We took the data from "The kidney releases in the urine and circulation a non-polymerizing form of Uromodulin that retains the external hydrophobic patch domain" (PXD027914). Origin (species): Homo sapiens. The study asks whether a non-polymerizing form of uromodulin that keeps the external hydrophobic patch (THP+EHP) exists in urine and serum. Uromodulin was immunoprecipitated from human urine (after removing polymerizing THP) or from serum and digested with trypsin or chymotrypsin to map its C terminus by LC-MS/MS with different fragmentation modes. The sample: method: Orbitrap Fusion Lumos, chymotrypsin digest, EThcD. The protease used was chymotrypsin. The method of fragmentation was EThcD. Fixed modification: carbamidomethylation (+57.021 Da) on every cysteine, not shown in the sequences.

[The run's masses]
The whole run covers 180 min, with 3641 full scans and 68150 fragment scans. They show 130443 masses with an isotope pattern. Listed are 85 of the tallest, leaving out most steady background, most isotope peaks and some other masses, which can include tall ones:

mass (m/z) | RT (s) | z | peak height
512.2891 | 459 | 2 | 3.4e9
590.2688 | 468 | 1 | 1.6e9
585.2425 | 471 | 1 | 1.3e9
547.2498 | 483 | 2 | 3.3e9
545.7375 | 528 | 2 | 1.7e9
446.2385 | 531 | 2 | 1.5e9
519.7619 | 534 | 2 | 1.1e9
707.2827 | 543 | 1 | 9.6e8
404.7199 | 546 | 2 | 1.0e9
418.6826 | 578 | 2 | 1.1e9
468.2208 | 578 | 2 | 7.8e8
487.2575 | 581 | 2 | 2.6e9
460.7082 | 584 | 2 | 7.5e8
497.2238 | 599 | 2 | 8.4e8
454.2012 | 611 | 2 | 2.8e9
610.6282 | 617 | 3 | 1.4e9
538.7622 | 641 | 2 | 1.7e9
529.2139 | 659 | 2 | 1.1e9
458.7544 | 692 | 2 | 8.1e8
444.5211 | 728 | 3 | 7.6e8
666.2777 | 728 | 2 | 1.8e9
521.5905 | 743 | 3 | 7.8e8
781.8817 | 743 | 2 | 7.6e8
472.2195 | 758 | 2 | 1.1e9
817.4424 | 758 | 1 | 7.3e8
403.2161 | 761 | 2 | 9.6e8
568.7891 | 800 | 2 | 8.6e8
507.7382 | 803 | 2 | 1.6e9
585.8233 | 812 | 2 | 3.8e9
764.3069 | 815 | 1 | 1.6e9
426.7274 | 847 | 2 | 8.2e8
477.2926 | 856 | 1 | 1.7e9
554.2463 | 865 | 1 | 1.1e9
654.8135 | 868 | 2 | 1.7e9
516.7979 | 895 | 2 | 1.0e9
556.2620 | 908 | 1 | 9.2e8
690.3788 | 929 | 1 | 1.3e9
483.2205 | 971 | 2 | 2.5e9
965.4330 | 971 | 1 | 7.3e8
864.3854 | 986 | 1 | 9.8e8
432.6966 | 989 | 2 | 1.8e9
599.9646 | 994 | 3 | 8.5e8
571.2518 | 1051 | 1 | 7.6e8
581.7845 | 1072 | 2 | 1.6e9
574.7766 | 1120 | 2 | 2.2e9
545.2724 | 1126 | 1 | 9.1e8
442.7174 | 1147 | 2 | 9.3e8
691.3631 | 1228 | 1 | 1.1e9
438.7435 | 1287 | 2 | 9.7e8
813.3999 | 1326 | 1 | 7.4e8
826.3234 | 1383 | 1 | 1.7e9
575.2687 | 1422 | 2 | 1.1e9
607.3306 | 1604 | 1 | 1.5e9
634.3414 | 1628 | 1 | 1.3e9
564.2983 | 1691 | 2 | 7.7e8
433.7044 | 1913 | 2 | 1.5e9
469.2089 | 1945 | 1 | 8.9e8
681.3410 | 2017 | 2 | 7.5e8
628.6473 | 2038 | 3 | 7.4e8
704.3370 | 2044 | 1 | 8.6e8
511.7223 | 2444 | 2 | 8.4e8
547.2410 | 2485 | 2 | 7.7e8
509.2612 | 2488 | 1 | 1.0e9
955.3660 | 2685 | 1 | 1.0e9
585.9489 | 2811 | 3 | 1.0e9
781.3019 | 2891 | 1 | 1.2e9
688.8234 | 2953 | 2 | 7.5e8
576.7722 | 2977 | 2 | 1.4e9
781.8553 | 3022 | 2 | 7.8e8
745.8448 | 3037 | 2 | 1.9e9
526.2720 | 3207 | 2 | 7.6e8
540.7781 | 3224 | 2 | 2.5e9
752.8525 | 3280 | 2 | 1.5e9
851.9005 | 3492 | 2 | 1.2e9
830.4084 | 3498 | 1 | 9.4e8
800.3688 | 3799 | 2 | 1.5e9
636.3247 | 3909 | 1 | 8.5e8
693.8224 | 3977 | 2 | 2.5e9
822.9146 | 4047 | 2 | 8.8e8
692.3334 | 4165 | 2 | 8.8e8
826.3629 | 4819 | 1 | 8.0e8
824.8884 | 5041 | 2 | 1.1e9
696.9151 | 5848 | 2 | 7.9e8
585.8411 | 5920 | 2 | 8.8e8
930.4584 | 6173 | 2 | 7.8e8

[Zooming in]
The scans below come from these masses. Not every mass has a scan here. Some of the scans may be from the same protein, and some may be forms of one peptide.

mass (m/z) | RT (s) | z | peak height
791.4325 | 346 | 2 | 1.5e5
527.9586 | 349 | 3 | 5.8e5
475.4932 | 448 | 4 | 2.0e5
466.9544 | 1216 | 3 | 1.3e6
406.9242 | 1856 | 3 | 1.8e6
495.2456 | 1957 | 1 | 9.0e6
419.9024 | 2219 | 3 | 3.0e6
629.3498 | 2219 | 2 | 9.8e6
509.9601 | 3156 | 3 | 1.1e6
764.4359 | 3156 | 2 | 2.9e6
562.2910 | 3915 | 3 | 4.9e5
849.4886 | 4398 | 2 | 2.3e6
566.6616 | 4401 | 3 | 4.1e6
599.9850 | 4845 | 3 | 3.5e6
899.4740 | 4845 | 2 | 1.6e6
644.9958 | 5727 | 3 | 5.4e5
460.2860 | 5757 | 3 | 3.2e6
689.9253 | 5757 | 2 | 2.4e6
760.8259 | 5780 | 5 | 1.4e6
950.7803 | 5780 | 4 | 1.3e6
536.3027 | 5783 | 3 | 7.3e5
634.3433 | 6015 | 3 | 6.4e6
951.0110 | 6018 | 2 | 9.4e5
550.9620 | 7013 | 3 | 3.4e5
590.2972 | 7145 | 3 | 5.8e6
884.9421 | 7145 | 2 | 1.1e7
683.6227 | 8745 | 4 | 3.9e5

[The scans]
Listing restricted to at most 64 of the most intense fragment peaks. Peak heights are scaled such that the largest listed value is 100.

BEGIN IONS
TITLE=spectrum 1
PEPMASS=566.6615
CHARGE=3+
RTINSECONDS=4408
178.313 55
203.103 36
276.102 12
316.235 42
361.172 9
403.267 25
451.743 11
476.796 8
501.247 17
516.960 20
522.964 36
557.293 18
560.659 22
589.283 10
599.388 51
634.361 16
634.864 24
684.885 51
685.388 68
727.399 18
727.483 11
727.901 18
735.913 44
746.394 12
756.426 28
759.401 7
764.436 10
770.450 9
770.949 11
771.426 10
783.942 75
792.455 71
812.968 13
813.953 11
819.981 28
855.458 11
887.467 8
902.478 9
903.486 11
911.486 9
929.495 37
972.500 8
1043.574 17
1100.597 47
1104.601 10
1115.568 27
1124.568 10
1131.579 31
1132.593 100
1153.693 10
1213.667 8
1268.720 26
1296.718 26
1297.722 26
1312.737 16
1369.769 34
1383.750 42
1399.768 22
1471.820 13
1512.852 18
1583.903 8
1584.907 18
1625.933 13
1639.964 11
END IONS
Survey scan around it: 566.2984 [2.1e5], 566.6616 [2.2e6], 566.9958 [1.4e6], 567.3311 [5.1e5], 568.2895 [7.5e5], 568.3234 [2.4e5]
Leading candidate: GLKSVPKEISPDTTLL (99%)
Source protein: Biglycan (BGN, P21810)
Peak annotations:
| m/z | ion |
|---|---|
| 203.103 | int. TT |
| 316.235 | c3 |
| 403.267 | c4 |
| 476.796 | b9²⁺ |
| 560.659 | p-H2O³⁺ |
| 599.388 | c6 |
| 634.864 | c12²⁺ |
| 685.388 | c13²⁺ |
| 727.399 | b14²⁺ |
| 727.483 | c7 |
| 727.901 | b14²⁺ isotope |
| 735.913 | c14²⁺ |
| 746.394 | y7 |
| 756.426 | z14²⁺ |
| 764.436 | y14²⁺ |
| 783.942 | b15²⁺ |
| 792.455 | c15²⁺ |
| 812.968 | z15²⁺ |
| 972.500 | z9 |
| 1100.597 | z10 |
| 1153.693 | c11 |
| 1213.667 | y11 |
| 1268.720 | c12 |
| 1296.718 | z12 |
| 1297.722 | z12+H |
| 1312.737 | y12 |
| 1369.769 | c13 |
| 1383.750 | z13 |
| 1399.768 | y13 |
| 1512.852 | z14+H |
| 1583.903 | c15 |
| 1625.933 | z15+H |

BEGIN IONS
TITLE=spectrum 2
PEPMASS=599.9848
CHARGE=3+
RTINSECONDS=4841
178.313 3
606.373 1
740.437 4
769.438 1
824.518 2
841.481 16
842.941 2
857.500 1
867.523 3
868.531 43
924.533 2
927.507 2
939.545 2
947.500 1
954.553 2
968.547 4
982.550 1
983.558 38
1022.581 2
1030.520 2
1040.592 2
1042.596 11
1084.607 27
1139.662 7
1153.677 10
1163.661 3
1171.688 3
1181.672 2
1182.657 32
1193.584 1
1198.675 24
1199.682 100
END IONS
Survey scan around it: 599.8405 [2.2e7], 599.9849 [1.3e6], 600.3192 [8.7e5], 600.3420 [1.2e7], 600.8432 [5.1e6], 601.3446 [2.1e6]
Leading candidate: LIQPHYASDLDKVEGL (90%)
Source protein: Angiotensinogen (AGT, P01019)
Peak annotations:
| m/z | ion |
|---|---|
| 606.373 | c5 |
| 769.438 | c6 |
| 927.507 | c8 |
| 1030.520 | z10 |
| 1193.584 | z11 |

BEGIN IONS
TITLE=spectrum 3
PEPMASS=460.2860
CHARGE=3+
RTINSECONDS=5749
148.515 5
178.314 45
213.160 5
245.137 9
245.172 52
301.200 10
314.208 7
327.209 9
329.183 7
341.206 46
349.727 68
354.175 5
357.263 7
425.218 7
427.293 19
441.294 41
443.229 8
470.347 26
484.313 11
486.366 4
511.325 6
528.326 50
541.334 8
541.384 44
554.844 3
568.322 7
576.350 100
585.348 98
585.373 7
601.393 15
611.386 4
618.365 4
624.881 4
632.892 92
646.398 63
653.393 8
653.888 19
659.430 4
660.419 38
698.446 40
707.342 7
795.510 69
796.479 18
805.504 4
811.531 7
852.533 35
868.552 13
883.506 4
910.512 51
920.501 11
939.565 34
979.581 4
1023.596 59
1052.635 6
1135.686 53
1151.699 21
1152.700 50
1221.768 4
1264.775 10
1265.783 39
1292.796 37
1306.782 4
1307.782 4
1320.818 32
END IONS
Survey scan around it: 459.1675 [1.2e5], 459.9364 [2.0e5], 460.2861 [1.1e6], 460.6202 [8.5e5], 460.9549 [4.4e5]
Leading candidate: ARVPSGLPDLKLL (99%)
Source protein: Biglycan (BGN, P21810)
Peak annotations:
| m/z | ion |
|---|---|
| 245.172 | c2 |
| 301.200 | y5²⁺ |
| 341.206 | b7²⁺ |
| 349.727 | y6²⁺ |
| 357.263 | z3 |
| 441.294 | c4 |
| 470.347 | z4 |
| 486.366 | y4 |
| 528.326 | c5 |
| 568.322 | b6 |
| 585.348 | c6 |
| 585.373 | z5 |
| 601.393 | y5 |
| 632.892 | c12²⁺ |
| 646.398 | z12²⁺ |
| 698.446 | y6 |
| 795.510 | z7 |
| 811.531 | y7 |
| 852.533 | z8 |
| 868.552 | y8 |
| 910.512 | c9 |
| 939.565 | z9 |
| 1023.596 | c10 |
| 1052.635 | y10 |
| 1135.686 | z11 |
| 1151.699 | y11 |
| 1264.775 | c12 |
| 1292.796 | z12+H |

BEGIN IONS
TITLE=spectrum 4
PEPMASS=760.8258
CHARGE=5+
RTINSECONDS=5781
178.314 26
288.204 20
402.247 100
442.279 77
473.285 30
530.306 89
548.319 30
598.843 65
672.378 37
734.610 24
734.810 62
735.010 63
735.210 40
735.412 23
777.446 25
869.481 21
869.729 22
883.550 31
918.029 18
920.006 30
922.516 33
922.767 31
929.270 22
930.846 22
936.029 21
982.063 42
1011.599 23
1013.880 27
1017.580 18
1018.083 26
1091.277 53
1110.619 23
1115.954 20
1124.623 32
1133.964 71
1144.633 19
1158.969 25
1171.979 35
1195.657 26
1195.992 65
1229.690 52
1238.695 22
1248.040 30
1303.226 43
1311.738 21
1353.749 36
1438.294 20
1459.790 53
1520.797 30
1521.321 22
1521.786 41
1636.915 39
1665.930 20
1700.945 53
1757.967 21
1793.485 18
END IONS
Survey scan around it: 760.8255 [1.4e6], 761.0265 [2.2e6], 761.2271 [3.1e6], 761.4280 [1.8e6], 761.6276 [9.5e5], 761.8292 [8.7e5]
Leading candidate: AKANAGKPKDPTFIPAPIQAKTSPVDEKALQDQLVL (90%)
Source protein: Angiotensinogen (AGT, P01019)
Peak annotations:
| m/z | ion |
|---|---|
| 288.204 | c3 |
| 402.247 | c4 |
| 442.279 | c9²⁺ |
| 473.285 | c5 |
| 530.306 | c6 |
| 548.319 | c11²⁺ |
| 598.843 | c12²⁺ |
| 672.378 | c13²⁺ |
| 777.446 | c15²⁺ |
| 883.550 | c9 |
| 918.029 | c18²⁺ |
| 920.006 | z17²⁺ |
| 930.846 | c27³⁺ |
| 982.063 | c19²⁺ |
| 1011.599 | z9 |
| 1017.580 | c20²⁺ |
| 1018.083 | c20²⁺ isotope |
| 1091.277 | z30³⁺ |
| 1115.954 | c32³⁺ |
| 1124.623 | z21²⁺ |
| 1133.964 | z32³⁺ |
| 1171.979 | z33³⁺ |
| 1195.657 | z34³⁺ |
| 1195.992 | z34³⁺ isotope |
| 1229.690 | z23²⁺ |
| 1303.226 | z24²⁺ |
| 1353.749 | z25²⁺ |

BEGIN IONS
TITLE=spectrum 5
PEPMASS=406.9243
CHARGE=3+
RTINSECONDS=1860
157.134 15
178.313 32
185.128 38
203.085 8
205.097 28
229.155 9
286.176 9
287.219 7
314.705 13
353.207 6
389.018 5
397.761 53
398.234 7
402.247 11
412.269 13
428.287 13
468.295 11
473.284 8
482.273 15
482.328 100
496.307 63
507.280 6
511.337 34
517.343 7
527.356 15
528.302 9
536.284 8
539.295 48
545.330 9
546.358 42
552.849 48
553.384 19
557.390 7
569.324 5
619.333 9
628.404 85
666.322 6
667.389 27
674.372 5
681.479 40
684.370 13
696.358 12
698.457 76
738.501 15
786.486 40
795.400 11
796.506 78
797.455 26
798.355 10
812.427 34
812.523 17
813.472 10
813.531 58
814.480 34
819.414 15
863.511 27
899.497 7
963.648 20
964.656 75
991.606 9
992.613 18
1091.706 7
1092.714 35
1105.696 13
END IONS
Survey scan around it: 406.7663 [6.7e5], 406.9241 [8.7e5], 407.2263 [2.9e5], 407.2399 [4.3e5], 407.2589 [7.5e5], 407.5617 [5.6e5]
Leading candidate: (pyro)-QQKPGKVPKLL (99%)
Source protein: Immunoglobulin kappa variable 1-27 (IGKV1-27, A0A075B6S5)
Peak annotations:
| m/z | ion |
|---|---|
| 482.273 | c4 |
| 482.328 | z9²⁺ |
| 496.307 | c9²⁺ |
| 539.295 | c5 |
| 546.358 | z10²⁺ |
| 552.849 | c10²⁺ |
| 553.384 | z5 |
| 667.389 | c6 |
| 681.479 | z6 |
| 738.501 | z7 |
| 863.511 | c8 |
| 963.648 | z9 |
| 964.656 | z9+H |
| 991.606 | c9 |
| 1091.706 | z10 |
| 1092.714 | z10+H |

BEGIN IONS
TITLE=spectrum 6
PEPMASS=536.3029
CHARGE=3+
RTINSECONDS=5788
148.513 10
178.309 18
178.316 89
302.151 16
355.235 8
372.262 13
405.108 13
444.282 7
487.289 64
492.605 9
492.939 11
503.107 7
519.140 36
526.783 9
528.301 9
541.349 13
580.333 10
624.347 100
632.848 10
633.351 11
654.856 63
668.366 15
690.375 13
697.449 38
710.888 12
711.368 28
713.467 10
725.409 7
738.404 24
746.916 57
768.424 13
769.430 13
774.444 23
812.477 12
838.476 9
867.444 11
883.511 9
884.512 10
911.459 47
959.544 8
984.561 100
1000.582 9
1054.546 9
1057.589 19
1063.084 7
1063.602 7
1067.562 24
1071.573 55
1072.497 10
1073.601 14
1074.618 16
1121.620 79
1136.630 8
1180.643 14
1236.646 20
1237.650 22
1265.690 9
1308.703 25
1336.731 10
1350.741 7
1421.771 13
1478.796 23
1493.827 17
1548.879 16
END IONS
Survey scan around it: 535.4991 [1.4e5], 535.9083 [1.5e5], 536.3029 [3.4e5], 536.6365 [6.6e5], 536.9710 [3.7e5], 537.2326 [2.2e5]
Leading candidate: LGALDHTADRLQAIL (99%)
Source protein: Angiotensinogen (AGT, P01019)
Peak annotations:
| m/z | ion |
|---|---|
| 355.235 | b4 |
| 372.262 | c4 |
| 444.282 | y4 |
| 487.289 | c5 |
| 541.349 | z5 |
| 624.347 | c6 |
| 654.856 | c12²⁺ |
| 690.375 | c13²⁺ |
| 697.449 | z6 |
| 710.888 | z13²⁺ |
| 713.467 | y6 |
| 738.404 | b14²⁺ |
| 746.916 | c14²⁺ |
| 812.477 | z7 |
| 883.511 | z8 |
| 884.512 | z8 isotope |
| 911.459 | c9 |
| 984.561 | z9 |
| 1000.582 | y9 |
| 1067.562 | c10 |
| 1121.620 | z10 |
| 1180.643 | c11 |
| 1236.646 | z11 |
| 1237.650 | z11+H |
| 1308.703 | c12 |
| 1350.741 | z12+H |
| 1421.771 | z13+H |
| 1478.796 | z14+H |

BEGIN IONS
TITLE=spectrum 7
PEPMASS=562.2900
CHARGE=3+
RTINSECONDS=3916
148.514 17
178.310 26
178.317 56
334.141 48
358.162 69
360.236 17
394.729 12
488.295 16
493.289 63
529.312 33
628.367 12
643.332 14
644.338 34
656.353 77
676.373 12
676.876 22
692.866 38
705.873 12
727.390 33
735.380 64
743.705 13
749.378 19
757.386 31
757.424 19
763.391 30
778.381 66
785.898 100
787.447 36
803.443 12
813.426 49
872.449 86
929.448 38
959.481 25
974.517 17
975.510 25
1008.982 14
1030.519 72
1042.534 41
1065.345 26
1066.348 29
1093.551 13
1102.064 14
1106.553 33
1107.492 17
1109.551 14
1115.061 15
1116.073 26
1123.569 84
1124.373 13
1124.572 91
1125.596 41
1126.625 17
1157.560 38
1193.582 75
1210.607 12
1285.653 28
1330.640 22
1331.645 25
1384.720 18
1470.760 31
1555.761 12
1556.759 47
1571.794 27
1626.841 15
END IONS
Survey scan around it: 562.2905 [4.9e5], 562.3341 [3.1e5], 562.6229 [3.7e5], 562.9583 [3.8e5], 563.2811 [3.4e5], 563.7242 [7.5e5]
Against scan 2, the neutral mass is about 113.08 Da lighter. Shared peaks include that scan's z10 and z11. Moved by the same mass: that scan's c5 to 493.289 (c4 here), c6 to 656.353 (c5 here).
Leading candidate: IQPHYASDLDKVEGL (99%)
Source protein: Angiotensinogen (AGT, P01019)
Peak annotations:
| m/z | ion |
|---|---|
| 493.289 | c4 |
| 529.312 | z5 |
| 643.332 | c11²⁺ |
| 644.338 | z6 |
| 656.353 | c5 |
| 692.866 | c12²⁺ |
| 727.390 | c6 |
| 757.386 | c13²⁺ |
| 757.424 | z7 |
| 778.381 | z14²⁺ |
| 785.898 | c14²⁺ |
| 872.449 | z8 |
| 929.448 | c8 |
| 959.481 | z9 |
| 1030.519 | z10 |
| 1042.534 | c9 |
| 1157.560 | c10 |
| 1193.582 | z11 |
| 1285.653 | c11 |
| 1330.640 | z12 |
| 1331.645 | z12+H |
| 1384.720 | c12 |
| 1555.761 | z14 |
| 1556.759 | z14+H |

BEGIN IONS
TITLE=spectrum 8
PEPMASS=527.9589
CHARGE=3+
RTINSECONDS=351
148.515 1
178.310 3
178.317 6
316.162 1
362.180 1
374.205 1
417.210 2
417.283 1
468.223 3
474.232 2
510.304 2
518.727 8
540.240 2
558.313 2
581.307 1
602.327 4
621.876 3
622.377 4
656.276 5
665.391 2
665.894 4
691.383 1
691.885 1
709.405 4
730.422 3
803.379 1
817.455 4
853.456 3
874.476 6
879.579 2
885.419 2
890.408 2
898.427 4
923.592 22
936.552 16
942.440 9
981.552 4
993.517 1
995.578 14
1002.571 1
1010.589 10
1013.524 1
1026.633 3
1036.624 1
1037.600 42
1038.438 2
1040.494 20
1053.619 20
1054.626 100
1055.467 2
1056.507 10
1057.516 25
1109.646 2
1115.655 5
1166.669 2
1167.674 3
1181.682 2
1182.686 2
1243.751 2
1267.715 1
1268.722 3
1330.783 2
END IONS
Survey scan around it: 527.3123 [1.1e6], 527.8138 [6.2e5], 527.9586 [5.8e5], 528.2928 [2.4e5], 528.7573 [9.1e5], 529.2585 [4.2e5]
Leading candidate: SPNTGKKSGKIKSSY (99%)
Source protein: Non-selective voltage-gated ion channel VDAC2 (VDAC2, P45880)
Peak annotations:
| m/z | ion |
|---|---|
| 316.162 | c3 |
| 417.210 | c4 |
| 468.223 | z4 |
| 474.232 | c5 |
| 581.307 | z5 |
| 602.327 | c6 |
| 622.377 | c12²⁺ |
| 665.894 | c13²⁺ |
| 691.383 | z13²⁺ |
| 691.885 | z13²⁺ isotope |
| 709.405 | z6 |
| 730.422 | c7 |
| 817.455 | c8 |
| 853.456 | z8 |
| 874.476 | c9 |
| 981.552 | z9 |
| 1002.571 | c10 |
| 1109.646 | z10 |
| 1115.655 | c11 |
| 1166.669 | z11 |
| 1167.674 | z11+H |
| 1182.686 | y11 |
| 1243.751 | c12 |
| 1267.715 | z12 |
| 1268.722 | z12+H |
| 1330.783 | c13 |

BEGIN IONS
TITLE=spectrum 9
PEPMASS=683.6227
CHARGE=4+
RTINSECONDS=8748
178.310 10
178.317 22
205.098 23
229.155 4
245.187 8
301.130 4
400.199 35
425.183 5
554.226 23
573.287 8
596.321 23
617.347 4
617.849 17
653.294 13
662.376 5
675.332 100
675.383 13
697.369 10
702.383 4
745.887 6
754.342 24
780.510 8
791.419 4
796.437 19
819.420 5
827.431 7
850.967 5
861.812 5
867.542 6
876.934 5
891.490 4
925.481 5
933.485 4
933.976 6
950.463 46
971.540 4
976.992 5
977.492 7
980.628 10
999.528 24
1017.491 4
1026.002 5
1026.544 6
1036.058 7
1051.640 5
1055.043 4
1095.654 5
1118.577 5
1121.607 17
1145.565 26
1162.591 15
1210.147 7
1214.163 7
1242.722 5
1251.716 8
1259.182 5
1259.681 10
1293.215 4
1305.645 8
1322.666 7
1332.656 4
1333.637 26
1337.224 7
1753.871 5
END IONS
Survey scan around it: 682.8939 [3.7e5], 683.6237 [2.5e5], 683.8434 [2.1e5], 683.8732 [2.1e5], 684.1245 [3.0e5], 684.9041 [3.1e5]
Leading candidate: TPVVLPRSLDFTELDVAAEKIDRF (99%)
Source protein: Angiotensinogen (AGT, P01019)
Peak annotations:
| m/z | ion |
|---|---|
| 662.376 | z5 |
| 745.887 | z13²⁺ |
| 780.510 | c7 |
| 791.419 | z6 |
| 819.420 | z14²⁺ |
| 827.431 | y14²⁺ |
| 850.967 | c15²⁺ |
| 861.812 | c23³⁺ |
| 867.542 | c8 |
| 876.934 | z15²⁺ |
| 933.485 | z8 |
| 971.540 | c18²⁺ |
| 976.992 | z17²⁺ |
| 977.492 | z17²⁺ isotope |
| 980.628 | c9 |
| 1036.058 | c19²⁺ |
| 1055.043 | z18²⁺ |
| 1095.654 | c10 |
| 1214.163 | c22²⁺ |
| 1242.722 | c11 |
| 1259.182 | z22²⁺ |
| 1259.681 | z22²⁺ isotope |
| 1753.871 | z15+H |

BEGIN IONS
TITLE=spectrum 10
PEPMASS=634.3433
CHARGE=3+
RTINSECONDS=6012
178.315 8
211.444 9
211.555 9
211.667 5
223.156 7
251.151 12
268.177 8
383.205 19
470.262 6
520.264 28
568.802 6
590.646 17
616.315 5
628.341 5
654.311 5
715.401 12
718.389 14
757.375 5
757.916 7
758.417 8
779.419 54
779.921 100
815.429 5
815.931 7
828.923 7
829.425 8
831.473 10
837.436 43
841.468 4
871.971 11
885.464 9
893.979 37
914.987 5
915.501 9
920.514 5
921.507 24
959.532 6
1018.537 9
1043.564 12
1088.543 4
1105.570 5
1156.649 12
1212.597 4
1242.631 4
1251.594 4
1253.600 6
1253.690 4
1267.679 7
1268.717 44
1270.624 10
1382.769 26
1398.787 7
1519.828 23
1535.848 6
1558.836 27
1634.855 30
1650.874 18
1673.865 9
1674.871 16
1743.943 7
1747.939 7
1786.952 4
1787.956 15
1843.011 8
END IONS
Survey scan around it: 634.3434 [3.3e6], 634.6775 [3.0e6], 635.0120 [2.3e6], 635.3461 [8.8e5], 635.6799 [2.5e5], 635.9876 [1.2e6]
Leading candidate: HLDHNKIQAIELEDLL (99%)
Source protein: Biglycan (BGN, P21810)
Peak annotations:
| m/z | ion |
|---|---|
| 223.156 | a2 |
| 251.151 | b2 |
| 268.177 | c2 |
| 383.205 | c3 |
| 520.264 | c4 |
| 628.341 | p-H2O³⁺ |
| 715.401 | c12²⁺ |
| 779.921 | c13²⁺ |
| 828.923 | b14²⁺ |
| 829.425 | b14²⁺ isotope |
| 837.436 | c14²⁺ |
| 885.464 | b15²⁺ |
| 893.979 | c15²⁺ |
| 915.501 | y8 |
| 1043.564 | y9 |
| 1156.649 | y10 |
| 1268.717 | z11 |
| 1382.769 | z12 |
| 1398.787 | y12 |
| 1519.828 | z13 |
| 1535.848 | y13 |
| 1558.836 | c13 |
| 1634.855 | z14 |
| 1650.874 | y14 |
| 1673.865 | c14 |
| 1674.871 | c14 isotope |
| 1747.939 | z15 |
| 1786.952 | c15 |

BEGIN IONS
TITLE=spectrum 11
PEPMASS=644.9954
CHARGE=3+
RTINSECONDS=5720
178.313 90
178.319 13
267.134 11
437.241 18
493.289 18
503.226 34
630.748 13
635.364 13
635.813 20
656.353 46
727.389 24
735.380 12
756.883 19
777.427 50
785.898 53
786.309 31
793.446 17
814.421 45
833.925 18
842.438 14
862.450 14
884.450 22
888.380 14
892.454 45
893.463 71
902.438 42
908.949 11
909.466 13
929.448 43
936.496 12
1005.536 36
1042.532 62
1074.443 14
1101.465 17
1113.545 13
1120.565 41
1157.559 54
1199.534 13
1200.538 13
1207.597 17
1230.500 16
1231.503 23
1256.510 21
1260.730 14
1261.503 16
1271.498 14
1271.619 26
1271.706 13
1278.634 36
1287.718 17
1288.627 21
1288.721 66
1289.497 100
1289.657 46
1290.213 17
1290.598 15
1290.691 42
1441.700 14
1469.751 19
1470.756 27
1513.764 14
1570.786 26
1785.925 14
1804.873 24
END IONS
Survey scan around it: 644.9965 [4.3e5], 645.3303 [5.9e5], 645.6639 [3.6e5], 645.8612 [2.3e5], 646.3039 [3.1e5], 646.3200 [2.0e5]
Relative to scan 7, the neutral mass is about 248.12 Da heavier. Recurring here: that scan's c4, c5, c6, c8, c9, c10 and c14²⁺. Moved by the same mass: that scan's z5 to 777.427 (z7 here), z6 to 892.454 (z8 here), z7 to 1005.536 (z9 here), z8 to 1120.565 (z10 here), z9 to 1207.597 (z11 here).
Leading candidate: IQPHYASDLDKVEGLTF (99%)
Source protein: Angiotensinogen (AGT, P01019)
Peak annotations:
| m/z | ion |
|---|---|
| 267.134 | y2 |
| 437.241 | y4 |
| 493.289 | c4 |
| 656.353 | c5 |
| 727.389 | c6 |
| 777.427 | z7 |
| 785.898 | c14²⁺ |
| 793.446 | y7 |
| 814.421 | c7 |
| 833.925 | b15²⁺ |
| 842.438 | c15²⁺ |
| 884.450 | b16²⁺ |
| 892.454 | z8 |
| 893.463 | z8+H |
| 902.438 | z16²⁺ |
| 929.448 | c8 |
| 1005.536 | z9 |
| 1042.532 | c9 |
| 1120.565 | z10 |
| 1157.559 | c10 |
| 1207.597 | z11 |
| 1278.634 | z12 |
| 1441.700 | z13 |
| 1513.764 | c13 |
| 1570.786 | c14 |
| 1804.873 | z16+H |

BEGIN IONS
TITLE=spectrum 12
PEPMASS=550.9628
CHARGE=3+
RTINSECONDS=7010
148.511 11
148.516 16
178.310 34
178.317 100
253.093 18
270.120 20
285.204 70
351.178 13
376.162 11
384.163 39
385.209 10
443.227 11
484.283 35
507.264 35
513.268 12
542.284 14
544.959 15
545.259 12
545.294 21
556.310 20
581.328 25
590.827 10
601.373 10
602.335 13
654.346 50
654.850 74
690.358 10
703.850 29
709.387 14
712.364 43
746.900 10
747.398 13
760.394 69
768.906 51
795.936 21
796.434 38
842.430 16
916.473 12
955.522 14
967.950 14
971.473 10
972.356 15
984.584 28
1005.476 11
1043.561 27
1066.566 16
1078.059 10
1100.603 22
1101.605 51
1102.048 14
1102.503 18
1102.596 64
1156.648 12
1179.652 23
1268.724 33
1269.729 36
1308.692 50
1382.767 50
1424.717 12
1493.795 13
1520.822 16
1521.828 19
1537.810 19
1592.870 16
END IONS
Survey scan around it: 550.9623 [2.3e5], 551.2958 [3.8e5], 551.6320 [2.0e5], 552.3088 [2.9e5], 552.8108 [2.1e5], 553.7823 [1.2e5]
Relative to scan 10, this peptide measures about 250.14 Da lighter. Shared peaks include scan 10's y9, y10, z11 and z12. Moved by the same mass, divided by the ion's charge: that scan's b14²⁺ to 703.850 (b12²⁺ here), b15²⁺ to 760.394 (b13²⁺ here), c4 to 270.120 (c2 here), c13 to 1308.692 (c11 here), c13²⁺ to 654.850 (c11²⁺ here).
Leading candidate: DHNKIQAIELEDLL (98%)
Source protein: Biglycan (BGN, P21810)
Peak annotations:
| m/z | ion |
|---|---|
| 253.093 | b2 |
| 270.120 | c2 |
| 384.163 | c3 |
| 544.959 | p-H2O³⁺ |
| 545.294 | p-H2O³⁺ isotope |
| 602.335 | y5 |
| 654.850 | c11²⁺ |
| 703.850 | b12²⁺ |
| 712.364 | c12²⁺ |
| 760.394 | b13²⁺ |
| 768.906 | c13²⁺ |
| 1043.561 | y9 |
| 1066.566 | c9 |
| 1156.648 | y10 |
| 1179.652 | c10 |
| 1268.724 | z11 |
| 1269.729 | z11+H |
| 1308.692 | c11 |
| 1382.767 | z12 |

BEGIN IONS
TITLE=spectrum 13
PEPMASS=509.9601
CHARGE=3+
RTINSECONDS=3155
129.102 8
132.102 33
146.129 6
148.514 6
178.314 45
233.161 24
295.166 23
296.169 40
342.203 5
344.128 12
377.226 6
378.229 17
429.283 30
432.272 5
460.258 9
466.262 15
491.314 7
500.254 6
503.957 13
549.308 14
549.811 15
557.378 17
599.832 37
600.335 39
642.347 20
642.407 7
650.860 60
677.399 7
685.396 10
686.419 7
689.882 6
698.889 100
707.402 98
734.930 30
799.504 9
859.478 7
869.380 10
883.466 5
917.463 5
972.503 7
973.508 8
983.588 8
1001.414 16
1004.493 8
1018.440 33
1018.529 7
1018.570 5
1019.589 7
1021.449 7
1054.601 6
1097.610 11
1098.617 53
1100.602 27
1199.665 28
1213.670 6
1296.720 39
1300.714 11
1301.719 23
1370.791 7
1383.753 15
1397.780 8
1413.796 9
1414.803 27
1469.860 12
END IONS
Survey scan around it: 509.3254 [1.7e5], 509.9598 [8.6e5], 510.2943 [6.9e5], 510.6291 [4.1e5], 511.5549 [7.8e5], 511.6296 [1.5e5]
Relative to scan 1, the neutral mass is about 170.10 Da lighter. Recurring here: scan 1's y11, z9, z10, z12 and z13. Shifted by that mass, divided by the ion's charge: that scan's b14²⁺ to 642.347 (b12²⁺ here), b15²⁺ to 698.889 (b13²⁺ here), c3 to 146.129 (c1 here), c4 to 233.161 (c2 here), c6 to 429.283 (c4 here).
Leading candidate: KSVPKEISPDTTLL (99%)
Source protein: Biglycan (BGN, P21810)
Peak annotations:
| m/z | ion |
|---|---|
| 132.102 | y1 |
| 146.129 | c1 |
| 233.161 | c2 |
| 429.283 | c4 |
| 432.272 | z4+H |
| 503.957 | p-H2O³⁺ |
| 549.811 | c10²⁺ |
| 557.378 | c5 |
| 600.335 | c11²⁺ |
| 642.347 | b12²⁺ |
| 650.860 | c12²⁺ |
| 686.419 | c6 |
| 689.882 | b13-H2O²⁺ |
| 698.889 | b13²⁺ |
| 707.402 | c13²⁺ |
| 799.504 | c7 |
| 859.478 | y8 |
| 972.503 | z9 |
| 973.508 | z9+H |
| 983.588 | c9 |
| 1097.610 | c10-H |
| 1098.617 | c10 |
| 1100.602 | z10 |
| 1199.665 | c11 |
| 1213.670 | y11 |
| 1296.720 | z12 |
| 1300.714 | c12 |
| 1383.753 | z13 |
| 1413.796 | c13 |

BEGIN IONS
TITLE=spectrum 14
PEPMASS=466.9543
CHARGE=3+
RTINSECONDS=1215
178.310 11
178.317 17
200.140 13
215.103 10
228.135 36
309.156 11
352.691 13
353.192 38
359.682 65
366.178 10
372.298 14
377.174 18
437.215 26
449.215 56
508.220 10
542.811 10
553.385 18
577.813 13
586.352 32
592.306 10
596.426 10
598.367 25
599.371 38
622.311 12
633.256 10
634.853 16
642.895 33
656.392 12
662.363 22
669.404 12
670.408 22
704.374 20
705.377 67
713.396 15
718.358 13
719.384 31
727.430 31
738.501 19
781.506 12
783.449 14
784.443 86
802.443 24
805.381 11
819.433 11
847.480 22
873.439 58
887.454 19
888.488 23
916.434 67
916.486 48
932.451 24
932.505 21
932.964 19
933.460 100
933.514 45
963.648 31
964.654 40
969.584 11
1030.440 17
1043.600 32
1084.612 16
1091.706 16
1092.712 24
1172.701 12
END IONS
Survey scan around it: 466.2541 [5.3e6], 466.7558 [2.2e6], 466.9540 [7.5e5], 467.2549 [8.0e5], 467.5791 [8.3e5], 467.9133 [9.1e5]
Against scan 5, this peptide measures about 180.09 Da heavier. Recurring here: that scan's z5, z7, z9 and z10. Moved by the same mass, divided by the ion's charge: that scan's c4 to 662.363 (c5 here), c5 to 719.384 (c6 here), c6 to 847.480 (c7 here), c8 to 1043.600 (c9 here), c9²⁺ to 586.352 (c10²⁺ here).
Leading candidate: YQQKPGKVPKLL (99%)
Source protein: Immunoglobulin kappa variable 1-27 (IGKV1-27, A0A075B6S5)
Peak annotations:
| m/z | ion |
|---|---|
| 309.156 | c2 |
| 437.215 | c3 |
| 553.385 | z5 |
| 586.352 | c10²⁺ |
| 642.895 | c11²⁺ |
| 662.363 | c5 |
| 719.384 | c6 |
| 738.501 | z7 |
| 847.480 | c7 |
| 963.648 | z9 |
| 964.654 | z9+H |
| 1043.600 | c9 |
| 1091.706 | z10 |
| 1092.712 | z10+H |

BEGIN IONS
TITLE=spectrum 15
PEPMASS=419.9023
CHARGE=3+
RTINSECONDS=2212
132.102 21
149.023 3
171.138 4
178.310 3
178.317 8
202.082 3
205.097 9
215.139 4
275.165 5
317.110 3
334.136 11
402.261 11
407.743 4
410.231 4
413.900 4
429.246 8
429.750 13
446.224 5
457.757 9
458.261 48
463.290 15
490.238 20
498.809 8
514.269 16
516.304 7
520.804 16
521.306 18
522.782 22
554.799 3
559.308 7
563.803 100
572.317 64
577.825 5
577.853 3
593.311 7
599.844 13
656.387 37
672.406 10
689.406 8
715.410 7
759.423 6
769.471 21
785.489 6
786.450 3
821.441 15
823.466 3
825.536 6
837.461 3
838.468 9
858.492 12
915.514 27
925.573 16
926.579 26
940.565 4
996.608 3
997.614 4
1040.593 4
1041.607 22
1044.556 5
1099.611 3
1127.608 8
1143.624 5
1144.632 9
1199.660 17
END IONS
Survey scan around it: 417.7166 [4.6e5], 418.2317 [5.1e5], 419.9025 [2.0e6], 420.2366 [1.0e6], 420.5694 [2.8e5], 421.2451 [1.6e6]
Leading candidate: SNDRIRVGEVL (99%)
Source protein: Angiotensinogen (AGT, P01019)
Peak annotations:
| m/z | ion |
|---|---|
| 132.102 | y1 |
| 202.082 | b2 |
| 317.110 | b3 |
| 334.136 | c3 |
| 413.900 | p-H2O³⁺ |
| 429.750 | c7²⁺ |
| 458.261 | c8²⁺ |
| 463.290 | z8²⁺ |
| 490.238 | c4 |
| 514.269 | b9²⁺ |
| 516.304 | y5 |
| 520.804 | z9²⁺ |
| 521.306 | z9²⁺ isotope |
| 522.782 | c9²⁺ |
| 554.799 | b10-H2O²⁺ |
| 563.803 | b10²⁺ |
| 572.317 | c10²⁺ |
| 577.825 | z10²⁺ |
| 656.387 | z6 |
| 672.406 | y6 |
| 759.423 | c6 |
| 769.471 | z7 |
| 785.489 | y7 |
| 858.492 | c7 |
| 915.514 | c8 |
| 925.573 | z8 |
| 926.579 | z8+H |
| 1040.593 | z9 |
| 1041.607 | z9+H |
| 1044.556 | c9 |
| 1143.624 | c10 |

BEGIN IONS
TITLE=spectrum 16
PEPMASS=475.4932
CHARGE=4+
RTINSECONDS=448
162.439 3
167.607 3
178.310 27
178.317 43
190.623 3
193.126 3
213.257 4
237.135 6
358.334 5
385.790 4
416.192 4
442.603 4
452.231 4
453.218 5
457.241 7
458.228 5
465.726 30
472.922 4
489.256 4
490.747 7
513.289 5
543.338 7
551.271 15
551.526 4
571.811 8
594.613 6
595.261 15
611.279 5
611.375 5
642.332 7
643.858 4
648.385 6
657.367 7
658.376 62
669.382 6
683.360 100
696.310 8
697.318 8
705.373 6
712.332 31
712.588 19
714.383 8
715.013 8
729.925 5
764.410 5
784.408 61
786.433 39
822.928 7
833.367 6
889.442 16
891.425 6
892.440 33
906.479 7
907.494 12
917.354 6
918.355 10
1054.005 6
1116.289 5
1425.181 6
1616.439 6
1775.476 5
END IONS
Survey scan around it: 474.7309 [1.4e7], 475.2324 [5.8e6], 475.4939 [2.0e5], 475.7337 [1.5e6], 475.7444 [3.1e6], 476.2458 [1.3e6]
Leading candidate: no peptide assigned

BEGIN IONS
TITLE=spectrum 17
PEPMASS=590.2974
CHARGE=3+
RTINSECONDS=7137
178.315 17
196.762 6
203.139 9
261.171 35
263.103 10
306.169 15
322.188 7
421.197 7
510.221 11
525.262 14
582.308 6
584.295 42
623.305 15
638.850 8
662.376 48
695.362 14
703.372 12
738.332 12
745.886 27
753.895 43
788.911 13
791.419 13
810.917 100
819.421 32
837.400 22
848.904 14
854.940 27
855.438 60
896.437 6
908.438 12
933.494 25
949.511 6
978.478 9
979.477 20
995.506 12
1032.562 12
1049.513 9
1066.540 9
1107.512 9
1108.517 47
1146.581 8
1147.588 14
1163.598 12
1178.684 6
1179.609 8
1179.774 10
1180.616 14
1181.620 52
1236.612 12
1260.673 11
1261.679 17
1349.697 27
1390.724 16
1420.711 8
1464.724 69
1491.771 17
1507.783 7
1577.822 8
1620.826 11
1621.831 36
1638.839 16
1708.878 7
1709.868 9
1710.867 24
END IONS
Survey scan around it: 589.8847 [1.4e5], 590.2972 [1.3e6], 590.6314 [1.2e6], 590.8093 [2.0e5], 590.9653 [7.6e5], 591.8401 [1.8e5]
Relative to scan 9, the neutral mass is about 962.59 Da lighter. Recurring here: that scan's z5, z6, z8, z13²⁺ and z14²⁺.
Leading candidate: DFTELDVAAEKIDRF (99%)
Source protein: Angiotensinogen (AGT, P01019)
Peak annotations:
| m/z | ion |
|---|---|
| 263.103 | b2 |
| 306.169 | z2 |
| 322.188 | y2 |
| 421.197 | z3 |
| 510.221 | c4 |
| 582.308 | y10²⁺ |
| 584.295 | p-H2O³⁺ |
| 623.305 | c5 |
| 638.850 | y11²⁺ |
| 662.376 | z5 |
| 695.362 | z12²⁺ |
| 703.372 | y12²⁺ |
| 738.332 | c6 |
| 745.886 | z13²⁺ |
| 753.895 | y13²⁺ |
| 791.419 | z6 |
| 810.917 | c14²⁺ |
| 819.421 | z14²⁺ |
| 837.400 | c7 |
| 908.438 | c8 |
| 933.494 | z8 |
| 949.511 | y8 |
| 979.477 | c9 |
| 1032.562 | z9 |
| 1107.512 | c10-H |
| 1108.517 | c10 |
| 1146.581 | y10-NH3 |
| 1147.588 | z10 |
| 1163.598 | y10 |
| 1236.612 | c11 |
| 1260.673 | z11 |
| 1261.679 | z11+H |
| 1349.697 | c12 |
| 1390.724 | z12+H |
| 1464.724 | c13 |
| 1491.771 | z13+H |
| 1620.826 | c14 |
| 1638.839 | z14+H |

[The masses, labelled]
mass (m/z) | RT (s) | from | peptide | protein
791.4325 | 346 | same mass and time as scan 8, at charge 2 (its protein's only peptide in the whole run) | SPNTGKKSGKIKSSY | VDAC2 (rests on one peptide)
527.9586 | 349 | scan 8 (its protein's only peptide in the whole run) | SPNTGKKSGKIKSSY | VDAC2 (rests on one peptide)
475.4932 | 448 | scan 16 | not assigned | -
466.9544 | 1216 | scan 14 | YQQKPGKVPKLL | IGKV1-27
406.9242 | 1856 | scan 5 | (pyro)-QQKPGKVPKLL | IGKV1-27
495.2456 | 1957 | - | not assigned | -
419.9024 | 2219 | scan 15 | SNDRIRVGEVL | AGT
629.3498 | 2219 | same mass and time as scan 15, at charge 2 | SNDRIRVGEVL | AGT
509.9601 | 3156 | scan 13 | KSVPKEISPDTTLL | BGN
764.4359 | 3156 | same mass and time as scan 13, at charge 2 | KSVPKEISPDTTLL | BGN
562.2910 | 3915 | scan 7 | IQPHYASDLDKVEGL | AGT
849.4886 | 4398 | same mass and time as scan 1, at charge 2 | GLKSVPKEISPDTTLL | BGN
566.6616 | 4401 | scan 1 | GLKSVPKEISPDTTLL | BGN
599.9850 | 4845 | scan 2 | LIQPHYASDLDKVEGL | AGT
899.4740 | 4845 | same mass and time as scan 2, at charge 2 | LIQPHYASDLDKVEGL | AGT
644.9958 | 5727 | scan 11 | IQPHYASDLDKVEGLTF | AGT
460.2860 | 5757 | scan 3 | ARVPSGLPDLKLL | BGN
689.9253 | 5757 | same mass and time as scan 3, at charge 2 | ARVPSGLPDLKLL | BGN
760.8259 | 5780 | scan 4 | AKANAGKPKDPTFIPAPIQAKTSPVDEKALQDQLVL | AGT
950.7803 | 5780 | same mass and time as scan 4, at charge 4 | AKANAGKPKDPTFIPAPIQAKTSPVDEKALQDQLVL | AGT
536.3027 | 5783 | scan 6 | LGALDHTADRLQAIL | AGT
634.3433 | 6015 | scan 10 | HLDHNKIQAIELEDLL | BGN
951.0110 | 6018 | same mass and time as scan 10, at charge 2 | HLDHNKIQAIELEDLL | BGN
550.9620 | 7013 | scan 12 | DHNKIQAIELEDLL | BGN
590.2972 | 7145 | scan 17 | DFTELDVAAEKIDRF | AGT
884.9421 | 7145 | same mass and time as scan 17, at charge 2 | DFTELDVAAEKIDRF | AGT
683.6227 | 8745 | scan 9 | TPVVLPRSLDFTELDVAAEKIDRF | AGT

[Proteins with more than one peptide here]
- Scans 1, 3, 10, 12 and 13: 5 peptides of Biglycan (BGN, P21810). These scans cover residues 80-95, 235-250 and 290-302 of its 368 residues.
- Scans 2, 4, 6, 7, 9, 11, 15 and 17: 8 peptides of Angiotensinogen (AGT, P01019). These scans cover residues 46-81, 139-153, 222-245, 335-352 and 406-416 of its 476 residues.
- Scans 5 and 14: 2 peptides of Immunoglobulin kappa variable 1-27 (IGKV1-27, A0A075B6S5). These scans cover residues 58-69 of its 117 residues.